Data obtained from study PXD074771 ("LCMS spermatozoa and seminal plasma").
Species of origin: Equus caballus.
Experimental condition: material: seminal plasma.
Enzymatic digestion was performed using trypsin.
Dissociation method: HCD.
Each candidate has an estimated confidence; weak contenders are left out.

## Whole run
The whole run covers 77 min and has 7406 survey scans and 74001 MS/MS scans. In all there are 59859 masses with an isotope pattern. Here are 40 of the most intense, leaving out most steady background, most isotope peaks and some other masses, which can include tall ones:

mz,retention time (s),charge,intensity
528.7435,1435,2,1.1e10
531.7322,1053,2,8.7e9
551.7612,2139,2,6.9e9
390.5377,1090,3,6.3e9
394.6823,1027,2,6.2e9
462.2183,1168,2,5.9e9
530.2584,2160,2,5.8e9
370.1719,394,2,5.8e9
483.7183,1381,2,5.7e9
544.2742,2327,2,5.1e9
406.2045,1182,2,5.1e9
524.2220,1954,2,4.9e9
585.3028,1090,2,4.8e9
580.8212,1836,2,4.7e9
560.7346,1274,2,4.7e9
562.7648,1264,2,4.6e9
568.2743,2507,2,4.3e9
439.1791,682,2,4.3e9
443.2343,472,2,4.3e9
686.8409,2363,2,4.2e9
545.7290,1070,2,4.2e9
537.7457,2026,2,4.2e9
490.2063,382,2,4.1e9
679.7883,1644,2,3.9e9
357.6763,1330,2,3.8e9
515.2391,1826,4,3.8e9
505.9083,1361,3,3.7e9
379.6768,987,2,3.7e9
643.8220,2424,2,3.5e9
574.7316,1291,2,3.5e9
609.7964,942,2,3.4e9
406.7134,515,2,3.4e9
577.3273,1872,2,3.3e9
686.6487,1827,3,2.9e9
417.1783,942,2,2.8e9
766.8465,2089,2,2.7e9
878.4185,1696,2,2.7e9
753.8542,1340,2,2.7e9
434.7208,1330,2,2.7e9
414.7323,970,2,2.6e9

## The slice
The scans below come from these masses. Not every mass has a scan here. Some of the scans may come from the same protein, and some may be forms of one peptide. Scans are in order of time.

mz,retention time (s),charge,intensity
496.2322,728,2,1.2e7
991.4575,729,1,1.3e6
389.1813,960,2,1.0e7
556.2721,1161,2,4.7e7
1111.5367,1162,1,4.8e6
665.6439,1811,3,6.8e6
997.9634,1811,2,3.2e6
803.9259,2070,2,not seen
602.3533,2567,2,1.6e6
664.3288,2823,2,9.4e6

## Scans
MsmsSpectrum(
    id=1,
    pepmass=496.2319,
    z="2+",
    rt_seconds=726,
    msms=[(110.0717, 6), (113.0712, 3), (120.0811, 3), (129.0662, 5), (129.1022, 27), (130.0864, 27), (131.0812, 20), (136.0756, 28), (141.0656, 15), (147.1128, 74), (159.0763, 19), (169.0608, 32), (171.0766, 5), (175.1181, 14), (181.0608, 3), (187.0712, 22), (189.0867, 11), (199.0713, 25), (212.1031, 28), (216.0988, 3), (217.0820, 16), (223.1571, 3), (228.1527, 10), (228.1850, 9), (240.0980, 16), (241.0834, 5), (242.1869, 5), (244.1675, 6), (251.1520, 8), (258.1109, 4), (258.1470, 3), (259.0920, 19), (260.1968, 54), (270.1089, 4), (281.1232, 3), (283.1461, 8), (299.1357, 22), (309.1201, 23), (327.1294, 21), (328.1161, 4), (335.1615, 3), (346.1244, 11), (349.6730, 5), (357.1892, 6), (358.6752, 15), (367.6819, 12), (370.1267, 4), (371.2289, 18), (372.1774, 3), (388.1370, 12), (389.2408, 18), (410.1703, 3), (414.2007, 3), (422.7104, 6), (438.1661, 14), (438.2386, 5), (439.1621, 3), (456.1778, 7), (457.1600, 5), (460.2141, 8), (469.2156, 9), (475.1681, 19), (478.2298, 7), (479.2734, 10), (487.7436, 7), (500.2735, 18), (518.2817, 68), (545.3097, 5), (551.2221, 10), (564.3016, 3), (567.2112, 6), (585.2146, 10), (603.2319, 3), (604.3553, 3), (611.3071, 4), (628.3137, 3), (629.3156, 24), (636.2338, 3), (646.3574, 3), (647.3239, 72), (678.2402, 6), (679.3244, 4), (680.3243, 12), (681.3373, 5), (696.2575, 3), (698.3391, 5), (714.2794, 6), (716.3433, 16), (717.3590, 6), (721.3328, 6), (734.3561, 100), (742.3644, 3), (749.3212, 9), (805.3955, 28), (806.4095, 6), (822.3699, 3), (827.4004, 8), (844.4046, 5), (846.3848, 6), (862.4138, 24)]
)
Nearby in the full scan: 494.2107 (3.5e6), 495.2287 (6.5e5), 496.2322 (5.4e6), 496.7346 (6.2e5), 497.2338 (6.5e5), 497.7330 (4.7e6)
Peaks accounted for: 147.1128 is y1 +K | 260.1968 is y2 +I | 389.2408 is y3 +E | 518.2817 is y4 +E | 647.3239 is y5 +E | 734.3561 is y6 +S | 367.6819 is y6^2 | 805.3955 is y7 +A | 862.4138 is y8 +G | 187.0712 is b2 +EG | 258.1109 is b3 +A | 129.1022 is y1-H2O | 130.0864 is y1-NH3 | 242.1869 is y2-H2O | 371.2289 is y3-H2O | 500.2735 is y4-H2O | 629.3156 is y5-H2O | 716.3433 is y6-H2O | 358.6752 is y6-H2O^2 | 844.4046 is y8-H2O | 422.7104 is y8-H2O^2 | 169.0608 is b2-H2O | 240.0980 is b3-H2O | 327.1294 is b4-H2O | 585.2146 is b6-H2O | 159.0763 is a2 | 129.0662 is internal-GA | 189.0867 is internal-SE-CO | 199.0713 is internal-SE-H2O | 216.0988 is internal-GAS | 217.0820 is internal-SE | 241.0834 is internal-EE-H2O | 259.0920 is internal-EE | 328.1161 is internal-SEE-H2O | 346.1244 is internal-SEE | 370.1267 is internal-EEE-H2O | 372.1774 is internal-EEI | 388.1370 is internal-EEE | 475.1681 is internal-SEEE
Candidate: EGASEEEIK [confident]
From: Carboxylic ester hydrolase (LOC100050992, A0A3Q2HQV6)

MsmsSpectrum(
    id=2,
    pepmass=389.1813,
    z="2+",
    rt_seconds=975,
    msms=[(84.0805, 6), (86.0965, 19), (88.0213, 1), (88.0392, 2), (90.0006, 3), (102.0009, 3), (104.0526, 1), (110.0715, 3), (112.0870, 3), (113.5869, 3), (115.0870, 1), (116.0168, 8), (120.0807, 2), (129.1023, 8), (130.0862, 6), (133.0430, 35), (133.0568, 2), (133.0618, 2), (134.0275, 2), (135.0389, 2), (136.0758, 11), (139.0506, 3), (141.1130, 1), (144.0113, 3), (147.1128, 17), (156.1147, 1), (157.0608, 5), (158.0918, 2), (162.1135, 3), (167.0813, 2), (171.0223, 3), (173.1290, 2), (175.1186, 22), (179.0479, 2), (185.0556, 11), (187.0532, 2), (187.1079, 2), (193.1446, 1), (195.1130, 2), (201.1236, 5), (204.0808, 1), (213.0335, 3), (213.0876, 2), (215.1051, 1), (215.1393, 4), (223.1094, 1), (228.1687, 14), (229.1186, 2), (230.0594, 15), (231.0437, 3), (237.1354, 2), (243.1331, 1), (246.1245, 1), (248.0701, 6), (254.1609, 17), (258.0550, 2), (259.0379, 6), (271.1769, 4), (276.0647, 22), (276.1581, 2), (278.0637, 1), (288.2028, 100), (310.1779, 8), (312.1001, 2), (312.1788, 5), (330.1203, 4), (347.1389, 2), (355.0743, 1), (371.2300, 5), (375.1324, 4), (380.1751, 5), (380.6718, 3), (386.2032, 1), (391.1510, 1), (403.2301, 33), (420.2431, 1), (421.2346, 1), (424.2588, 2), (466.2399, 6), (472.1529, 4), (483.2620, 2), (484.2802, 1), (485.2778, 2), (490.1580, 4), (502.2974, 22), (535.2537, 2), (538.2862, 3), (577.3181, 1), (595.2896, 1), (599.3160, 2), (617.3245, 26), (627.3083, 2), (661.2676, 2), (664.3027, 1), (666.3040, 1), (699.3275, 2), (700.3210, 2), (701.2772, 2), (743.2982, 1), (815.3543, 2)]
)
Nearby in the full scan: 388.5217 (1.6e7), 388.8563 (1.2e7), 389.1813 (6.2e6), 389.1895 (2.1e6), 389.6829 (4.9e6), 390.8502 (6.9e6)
Peaks accounted for: 175.1186 is y1 +R | 288.2028 is y2 +L | 403.2301 is y3 +D | 375.1324 is b4 | 490.1580 is b5 +D | 158.0918 is y1-NH3 | 271.1769 is y2-NH3 | 386.2032 is y3-NH3 | 472.1529 is b5-H2O | 347.1389 is a4 | 380.1751 is precursor-H2O^2 | 380.6718 is precursor-NH3^2 | 86.0965 is imm(L/I) | 88.0392 is imm(D) | 104.0526 is imm(M) | 112.0870 is imm(R-NH3)
Candidate: GAMDDLR [likely]
From: Dynein axonemal heavy chain 10 (DNAH10, A0A3Q2H5S1), if the peptide is right

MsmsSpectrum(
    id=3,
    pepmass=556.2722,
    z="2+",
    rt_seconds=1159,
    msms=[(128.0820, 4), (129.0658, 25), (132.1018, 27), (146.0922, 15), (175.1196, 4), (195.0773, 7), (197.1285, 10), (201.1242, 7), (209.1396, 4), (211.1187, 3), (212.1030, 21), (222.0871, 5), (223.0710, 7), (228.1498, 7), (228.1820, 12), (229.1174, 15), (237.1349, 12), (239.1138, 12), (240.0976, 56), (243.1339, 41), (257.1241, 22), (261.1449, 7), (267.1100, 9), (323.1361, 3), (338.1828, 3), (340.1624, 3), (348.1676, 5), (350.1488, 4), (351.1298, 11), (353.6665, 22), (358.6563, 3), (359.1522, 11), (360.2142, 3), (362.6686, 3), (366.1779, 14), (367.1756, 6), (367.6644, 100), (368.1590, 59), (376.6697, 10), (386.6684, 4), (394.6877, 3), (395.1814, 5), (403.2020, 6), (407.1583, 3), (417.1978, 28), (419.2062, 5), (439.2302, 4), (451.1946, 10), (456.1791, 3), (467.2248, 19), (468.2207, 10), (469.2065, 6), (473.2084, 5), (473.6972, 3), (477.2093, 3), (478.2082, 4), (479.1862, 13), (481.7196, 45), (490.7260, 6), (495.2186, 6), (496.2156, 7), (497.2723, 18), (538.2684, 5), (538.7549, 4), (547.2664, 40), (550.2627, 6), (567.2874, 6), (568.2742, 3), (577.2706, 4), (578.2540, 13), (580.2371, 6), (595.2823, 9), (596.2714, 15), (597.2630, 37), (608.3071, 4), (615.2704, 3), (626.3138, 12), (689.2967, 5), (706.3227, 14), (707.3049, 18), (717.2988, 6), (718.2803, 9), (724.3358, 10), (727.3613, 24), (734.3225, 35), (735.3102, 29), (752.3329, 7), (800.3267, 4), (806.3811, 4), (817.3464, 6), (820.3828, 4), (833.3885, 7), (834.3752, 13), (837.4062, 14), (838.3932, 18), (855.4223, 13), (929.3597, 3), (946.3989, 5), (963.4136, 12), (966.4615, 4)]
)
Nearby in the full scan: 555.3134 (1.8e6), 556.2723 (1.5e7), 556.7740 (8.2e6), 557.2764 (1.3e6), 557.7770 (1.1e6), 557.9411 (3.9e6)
Peaks accounted for: 132.1018 is y1 +L | 261.1449 is y2 +E | 360.2142 is y3 +V | 497.2723 is y4 +H | 626.3138 is y5 +E | 727.3613 is y6 +T | 855.4223 is y7 +Q | 257.1241 is b2 +QQ | 615.2704 is b5 +QTE | 752.3329 is b6 +H | 376.6697 is b6^2 | 490.7260 is b8^2 +VE | 243.1339 is y2-H2O | 608.3071 is y5-H2O | 837.4062 is y7-H2O | 838.3932 is y7-NH3 | 419.2062 is y7-H2O^2 | 966.4615 is y8-NH3 | 239.1138 is b2-H2O | 240.0976 is b2-NH3 | 367.1756 is b3-H2O | 368.1590 is b3-NH3 | 468.2207 is b4-H2O | 469.2065 is b4-NH3 | 597.2630 is b5-H2O | 734.3225 is b6-H2O | 735.3102 is b6-NH3 | 367.6644 is b6-H2O^2 | 833.3885 is b7-H2O | 834.3752 is b7-NH3 | 417.1978 is b7-H2O^2 | 963.4136 is b8-NH3 | 481.7196 is b8-H2O^2 | 724.3358 is a6 | 547.2664 is precursor-H2O^2 | 201.1242 is internal-VE-CO | 209.1396 is internal-HV-CO | 229.1174 is internal-VE | 237.1349 is internal-HV | 267.1100 is internal-EH | 348.1676 is internal-EHV-H2O | 366.1779 is internal-EHV | 467.2248 is internal-TEHV | 495.2186 is internal-EHVE | 496.2156 is internal-QTEH
Candidate: QQQTEHVEL [confident]
From: Carboxylic ester hydrolase (LOC100050992, A0A3Q2HQV6)

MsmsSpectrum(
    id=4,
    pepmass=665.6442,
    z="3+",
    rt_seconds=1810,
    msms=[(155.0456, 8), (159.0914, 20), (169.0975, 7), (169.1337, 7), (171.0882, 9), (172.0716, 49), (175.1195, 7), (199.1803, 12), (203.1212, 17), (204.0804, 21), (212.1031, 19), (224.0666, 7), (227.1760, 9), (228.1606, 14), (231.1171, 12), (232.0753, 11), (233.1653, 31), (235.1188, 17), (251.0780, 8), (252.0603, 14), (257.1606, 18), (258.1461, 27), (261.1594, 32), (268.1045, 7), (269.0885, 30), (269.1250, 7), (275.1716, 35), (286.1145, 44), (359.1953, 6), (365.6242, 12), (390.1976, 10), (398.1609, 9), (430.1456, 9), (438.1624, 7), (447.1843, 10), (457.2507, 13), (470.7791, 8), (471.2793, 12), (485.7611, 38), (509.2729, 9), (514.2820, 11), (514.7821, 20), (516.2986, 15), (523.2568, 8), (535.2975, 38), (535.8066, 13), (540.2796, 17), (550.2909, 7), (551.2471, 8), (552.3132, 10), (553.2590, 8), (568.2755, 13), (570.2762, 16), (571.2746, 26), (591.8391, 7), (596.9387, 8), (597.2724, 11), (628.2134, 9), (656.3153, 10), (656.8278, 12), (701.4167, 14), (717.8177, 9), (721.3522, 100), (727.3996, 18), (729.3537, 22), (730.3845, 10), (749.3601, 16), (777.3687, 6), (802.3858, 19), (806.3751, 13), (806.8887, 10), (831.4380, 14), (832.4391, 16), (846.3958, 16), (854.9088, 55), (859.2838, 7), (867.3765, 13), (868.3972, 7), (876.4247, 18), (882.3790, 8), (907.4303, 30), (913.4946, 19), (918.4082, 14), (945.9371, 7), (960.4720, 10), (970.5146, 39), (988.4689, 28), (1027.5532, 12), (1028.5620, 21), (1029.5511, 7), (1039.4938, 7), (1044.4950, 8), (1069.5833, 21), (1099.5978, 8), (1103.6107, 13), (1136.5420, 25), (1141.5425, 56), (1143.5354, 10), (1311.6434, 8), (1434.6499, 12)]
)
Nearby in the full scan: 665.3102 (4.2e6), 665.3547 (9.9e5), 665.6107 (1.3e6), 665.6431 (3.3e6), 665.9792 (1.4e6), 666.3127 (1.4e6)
Peaks accounted for: 275.1716 is y2 +QK | 390.1976 is y3 +D | 553.2590 is y4 +Y | 721.3522 is y6 +PA | 907.4303 is y7 +W | 1044.4950 is y8 +H | 1141.5425 is y9 +P | 571.2746 is y9^2 | 1311.6434 is y11 +GL | 749.3601 is y13^2 +GE | 806.3751 is y14^2 +N | 854.9088 is y15^2 +P | 570.2762 is y15^3 | 172.0716 is b2 +NG | 286.1145 is b3 +N | 257.1606 is y2-H2O | 258.1461 is y2-NH3 | 846.3958 is y15-NH3^2 | 155.0456 is b2-NH3 | 268.1045 is b3-H2O | 269.0885 is b3-NH3 | 269.1250 is internal-GNP | 447.1843 is internal-PAYD | 568.2755 is internal-PNGEGL | 159.0914 is imm(W)
Candidate: NGNPNGEGLPHWPAYDQK with an M+1 precursor [confident]
From: Carboxylic ester hydrolase (LOC100050992, A0A3Q2HQV6)

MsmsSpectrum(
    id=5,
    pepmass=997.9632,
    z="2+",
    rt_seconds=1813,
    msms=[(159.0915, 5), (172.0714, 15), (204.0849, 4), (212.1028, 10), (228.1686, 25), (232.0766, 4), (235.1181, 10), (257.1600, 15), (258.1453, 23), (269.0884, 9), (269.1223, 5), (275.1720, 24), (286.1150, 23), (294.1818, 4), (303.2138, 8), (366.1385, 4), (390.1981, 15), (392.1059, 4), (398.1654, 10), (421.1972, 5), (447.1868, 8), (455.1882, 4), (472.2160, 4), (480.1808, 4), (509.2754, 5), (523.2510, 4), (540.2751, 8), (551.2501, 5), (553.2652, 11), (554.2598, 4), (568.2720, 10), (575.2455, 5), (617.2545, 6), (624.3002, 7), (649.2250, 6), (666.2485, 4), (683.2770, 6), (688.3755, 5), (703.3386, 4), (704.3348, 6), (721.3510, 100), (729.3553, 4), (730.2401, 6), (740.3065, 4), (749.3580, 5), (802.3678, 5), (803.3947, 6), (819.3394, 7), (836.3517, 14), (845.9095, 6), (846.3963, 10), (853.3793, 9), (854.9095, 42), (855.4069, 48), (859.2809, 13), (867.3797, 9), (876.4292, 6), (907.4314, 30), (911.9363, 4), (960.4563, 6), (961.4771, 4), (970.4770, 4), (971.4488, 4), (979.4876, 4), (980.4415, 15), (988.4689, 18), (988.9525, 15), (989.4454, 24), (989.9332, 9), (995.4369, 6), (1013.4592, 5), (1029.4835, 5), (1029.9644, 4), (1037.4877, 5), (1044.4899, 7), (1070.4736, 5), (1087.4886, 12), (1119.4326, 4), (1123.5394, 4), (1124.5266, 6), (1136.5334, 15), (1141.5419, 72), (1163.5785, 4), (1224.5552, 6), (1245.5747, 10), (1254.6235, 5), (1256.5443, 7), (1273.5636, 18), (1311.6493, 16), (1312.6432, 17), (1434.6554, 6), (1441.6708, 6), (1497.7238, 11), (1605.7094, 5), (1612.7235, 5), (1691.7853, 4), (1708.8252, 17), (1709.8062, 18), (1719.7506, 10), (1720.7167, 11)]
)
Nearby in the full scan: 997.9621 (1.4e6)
Peaks accounted for: 275.1720 is y2 +QK | 390.1981 is y3 +D | 553.2652 is y4 +Y | 624.3002 is y5 +A | 721.3510 is y6 +P | 907.4314 is y7 +W | 1044.4899 is y8 +H | 1141.5419 is y9 +P | 1254.6235 is y10 +L | 1311.6493 is y11 +G | 1497.7238 is y13 +GE | 749.3580 is y13^2 | 1708.8252 is y15 +PN | 854.9095 is y15^2 | 911.9363 is y16^2 +N | 172.0714 is b2 +NG | 286.1150 is b3 +N | 683.2770 is b7 | 740.3065 is b8 +G | 853.3793 is b9 +L | 1087.4886 is b11 +PH | 1273.5636 is b12 +W | 1441.6708 is b14 +PA | 1719.7506 is b16 +YD | 257.1600 is y2-H2O | 258.1453 is y2-NH3 | 703.3386 is y6-H2O | 704.3348 is y6-NH3 | 1123.5394 is y9-H2O | 1124.5266 is y9-NH3 | 1691.7853 is y15-NH3 | 845.9095 is y15-H2O^2 | 846.3963 is y15-NH3^2 | 269.0884 is b3-NH3 | 366.1385 is b4-NH3 | 480.1808 is b5-NH3 | 666.2485 is b7-NH3 | 836.3517 is b9-NH3 | 1070.4736 is b11-NH3 | 1256.5443 is b12-NH3 | 1245.5747 is a12 | 988.4689 is precursor-H2O^2 | 988.9525 is precursor-NH3^2 | 212.1028 is internal-NP | 235.1181 is internal-PH | 269.1223 is internal-GNP | 398.1654 is internal-PNGE | 421.1972 is internal-PHW | 447.1868 is internal-PAYD | 455.1882 is internal-PNGEG | 568.2720 is internal-PNGEGL | 575.2455 is internal-PAYDQ | 159.0915 is imm(W) | 855.4069 is y15^2 13C | 989.4454 is precursor-NH3^2 13C | 1312.6432 is y11 13C
Candidate: NGNPNGEGLPHWPAYDQK with an M+1 precursor [confident]
From: Carboxylic ester hydrolase (LOC100050992, A0A3Q2HQV6)

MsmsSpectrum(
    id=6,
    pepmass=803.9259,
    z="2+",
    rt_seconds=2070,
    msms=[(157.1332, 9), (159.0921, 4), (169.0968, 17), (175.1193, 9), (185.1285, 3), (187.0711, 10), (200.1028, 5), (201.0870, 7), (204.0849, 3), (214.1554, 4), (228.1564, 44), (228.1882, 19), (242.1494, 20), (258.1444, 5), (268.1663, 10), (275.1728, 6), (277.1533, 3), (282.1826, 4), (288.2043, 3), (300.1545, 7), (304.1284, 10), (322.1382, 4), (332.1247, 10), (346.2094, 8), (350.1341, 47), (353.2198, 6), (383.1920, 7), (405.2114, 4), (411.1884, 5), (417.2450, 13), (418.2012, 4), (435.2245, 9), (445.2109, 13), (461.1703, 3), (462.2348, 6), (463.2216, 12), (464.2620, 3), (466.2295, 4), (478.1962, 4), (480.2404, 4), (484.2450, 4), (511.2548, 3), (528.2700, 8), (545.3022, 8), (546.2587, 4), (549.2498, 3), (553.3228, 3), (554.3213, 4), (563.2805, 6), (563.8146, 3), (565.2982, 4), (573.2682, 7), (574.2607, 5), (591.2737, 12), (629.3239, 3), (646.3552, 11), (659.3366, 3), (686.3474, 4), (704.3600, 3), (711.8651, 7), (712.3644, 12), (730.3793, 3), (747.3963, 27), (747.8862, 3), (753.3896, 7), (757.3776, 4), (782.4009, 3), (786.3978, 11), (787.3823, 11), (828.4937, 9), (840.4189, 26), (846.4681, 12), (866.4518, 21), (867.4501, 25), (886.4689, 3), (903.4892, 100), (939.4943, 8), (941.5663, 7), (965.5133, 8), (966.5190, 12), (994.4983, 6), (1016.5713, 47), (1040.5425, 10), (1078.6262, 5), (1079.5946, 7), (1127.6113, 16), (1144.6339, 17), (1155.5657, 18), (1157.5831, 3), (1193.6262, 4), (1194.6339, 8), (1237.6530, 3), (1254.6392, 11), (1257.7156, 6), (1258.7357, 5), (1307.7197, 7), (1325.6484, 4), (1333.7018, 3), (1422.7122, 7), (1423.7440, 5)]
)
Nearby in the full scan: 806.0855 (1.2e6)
Peaks accounted for: 275.1728 is y2 +QK | 346.2094 is y3 +A | 417.2450 is y4 +A | 545.3022 is y5 +Q | 646.3552 is y6 +T | 747.3963 is y7 +T | 846.4681 is y8 +V | 903.4892 is y9 +G | 1016.5713 is y10 +I | 1144.6339 is y11 +Q | 1257.7156 is y12 +L | 187.0711 is b2 +EG | 350.1341 is b3 +Y | 463.2216 is b4 +L | 591.2737 is b5 +Q | 704.3600 is b6 +I | 258.1444 is y2-NH3 | 528.2700 is y5-NH3 | 629.3239 is y6-NH3 | 730.3793 is y7-NH3 | 886.4689 is y9-NH3 | 1127.6113 is y11-NH3 | 563.8146 is y11-H2O^2 | 332.1247 is b3-H2O | 445.2109 is b4-H2O | 573.2682 is b5-H2O | 686.3474 is b6-H2O | 322.1382 is a3 | 435.2245 is a4 | 563.2805 is a5 | 200.1028 is internal-QA | 214.1554 is internal-LQ-CO | 242.1494 is internal-LQ | 277.1533 is internal-YL | 405.2114 is internal-YLQ | 462.2348 is internal-GYLQ
Candidate: EGYLQIGVTTQAAQK [confident]
From: Carboxylic ester hydrolase (LOC100050992, A0A3Q2HQV6)

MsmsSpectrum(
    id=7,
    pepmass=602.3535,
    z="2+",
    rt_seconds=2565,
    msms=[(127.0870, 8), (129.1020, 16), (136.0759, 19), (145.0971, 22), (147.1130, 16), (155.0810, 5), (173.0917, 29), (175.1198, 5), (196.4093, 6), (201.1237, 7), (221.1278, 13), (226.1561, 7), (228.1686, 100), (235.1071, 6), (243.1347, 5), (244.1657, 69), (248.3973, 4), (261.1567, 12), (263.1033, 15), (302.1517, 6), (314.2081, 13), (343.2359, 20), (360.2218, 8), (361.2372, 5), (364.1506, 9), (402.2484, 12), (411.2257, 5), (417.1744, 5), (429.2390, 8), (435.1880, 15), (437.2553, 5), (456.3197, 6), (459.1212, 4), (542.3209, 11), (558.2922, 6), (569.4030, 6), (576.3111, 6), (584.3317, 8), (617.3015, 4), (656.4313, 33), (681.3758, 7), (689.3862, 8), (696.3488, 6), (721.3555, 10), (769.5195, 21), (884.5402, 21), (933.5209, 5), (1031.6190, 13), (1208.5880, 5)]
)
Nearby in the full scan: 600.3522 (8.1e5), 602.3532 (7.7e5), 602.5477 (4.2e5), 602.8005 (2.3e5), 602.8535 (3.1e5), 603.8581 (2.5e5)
Peaks accounted for: 147.1130 is y1 +K | 244.1657 is y2 +P | 343.2359 is y3 +V | 456.3197 is y4 +I | 569.4030 is y5 +L | 656.4313 is y6 +S | 769.5195 is y7 +I | 884.5402 is y8 +D | 1031.6190 is y9 +F | 173.0917 is b2 +AT | 435.1880 is b4 +FD | 129.1020 is y1-H2O | 226.1561 is y2-H2O | 155.0810 is b2-H2O | 302.1517 is b3-H2O | 417.1744 is b4-H2O | 617.3015 is b6-H2O | 145.0971 is a2 | 201.1237 is internal-IS | 235.1071 is internal-FD-CO | 263.1033 is internal-FD | 314.2081 is internal-ISL | 364.1506 is internal-TFD
Candidate: ATFDISLIVPK [confident]
From: Aminopeptidase (NPEPPS, A0A5F5PJE0)

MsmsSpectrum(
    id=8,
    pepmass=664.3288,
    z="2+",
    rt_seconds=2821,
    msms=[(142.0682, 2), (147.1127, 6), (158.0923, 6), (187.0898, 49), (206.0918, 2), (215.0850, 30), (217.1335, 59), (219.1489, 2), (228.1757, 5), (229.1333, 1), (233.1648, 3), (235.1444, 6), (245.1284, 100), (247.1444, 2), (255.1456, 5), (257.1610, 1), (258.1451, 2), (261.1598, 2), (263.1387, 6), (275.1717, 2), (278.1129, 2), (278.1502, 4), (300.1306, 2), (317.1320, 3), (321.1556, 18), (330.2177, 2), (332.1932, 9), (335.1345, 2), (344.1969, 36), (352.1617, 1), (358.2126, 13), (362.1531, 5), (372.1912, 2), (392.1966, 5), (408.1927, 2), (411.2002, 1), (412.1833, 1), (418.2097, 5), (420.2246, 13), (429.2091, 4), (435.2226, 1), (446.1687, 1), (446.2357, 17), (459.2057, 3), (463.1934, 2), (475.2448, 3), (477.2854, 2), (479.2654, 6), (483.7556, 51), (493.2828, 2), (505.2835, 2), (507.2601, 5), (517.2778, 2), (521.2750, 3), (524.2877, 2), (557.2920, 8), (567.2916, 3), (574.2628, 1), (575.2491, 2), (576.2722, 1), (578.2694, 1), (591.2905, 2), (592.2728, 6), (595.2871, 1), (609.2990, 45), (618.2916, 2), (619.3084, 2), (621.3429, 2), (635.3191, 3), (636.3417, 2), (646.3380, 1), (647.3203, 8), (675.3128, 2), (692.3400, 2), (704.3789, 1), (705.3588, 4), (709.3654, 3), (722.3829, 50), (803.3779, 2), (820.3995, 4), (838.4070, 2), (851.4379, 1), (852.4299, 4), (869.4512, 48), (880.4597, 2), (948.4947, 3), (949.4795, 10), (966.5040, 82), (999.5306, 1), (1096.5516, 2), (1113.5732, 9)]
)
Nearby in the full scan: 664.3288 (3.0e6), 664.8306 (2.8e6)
Peaks accounted for: 147.1127 is y1 +K | 261.1598 is y2 +N | 493.2828 is b4 | 621.3429 is b5 +Q | 851.4379 is b7 +ET | 372.1912 is y3-H2O | 591.2905 is y10-NH3^2
Candidate: EHLIQETSENK [likely]; alternatively HELIQETSENK [unlikely]
Two adjacent residues could be the other way round.
From: Dynein axonemal heavy chain 10 (DNAH10, A0A3Q2H5S1), if the peptide is right

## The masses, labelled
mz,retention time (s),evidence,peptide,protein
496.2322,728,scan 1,EGASEEEIK,Carboxylic ester hydrolase (A0A3Q2HQV6)
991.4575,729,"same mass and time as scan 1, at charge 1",EGASEEEIK,Carboxylic ester hydrolase (A0A3Q2HQV6)
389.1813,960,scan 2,GAMDDLR (uncertain),"DNAH10, if the peptide is right"
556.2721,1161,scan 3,QQQTEHVEL,Carboxylic ester hydrolase (A0A3Q2HQV6)
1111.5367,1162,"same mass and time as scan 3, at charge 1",QQQTEHVEL,Carboxylic ester hydrolase (A0A3Q2HQV6)
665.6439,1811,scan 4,NGNPNGEGLPHWPAYDQK with an M+1 precursor,Carboxylic ester hydrolase (A0A3Q2HQV6)
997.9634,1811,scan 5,NGNPNGEGLPHWPAYDQK with an M+1 precursor,Carboxylic ester hydrolase (A0A3Q2HQV6)
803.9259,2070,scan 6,EGYLQIGVTTQAAQK,Carboxylic ester hydrolase (A0A3Q2HQV6)
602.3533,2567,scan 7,ATFDISLIVPK,NPEPPS
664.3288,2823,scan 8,EHLIQETSENK (uncertain),"DNAH10, if the peptide is right"

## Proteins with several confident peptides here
- Scans 1, 3, 4, 5 and 6: 4 peptides of Carboxylic ester hydrolase (LOC100050992, A0A3Q2HQV6). These scans cover residues 526-534, 549-581 and 602-610 of its 610 residues.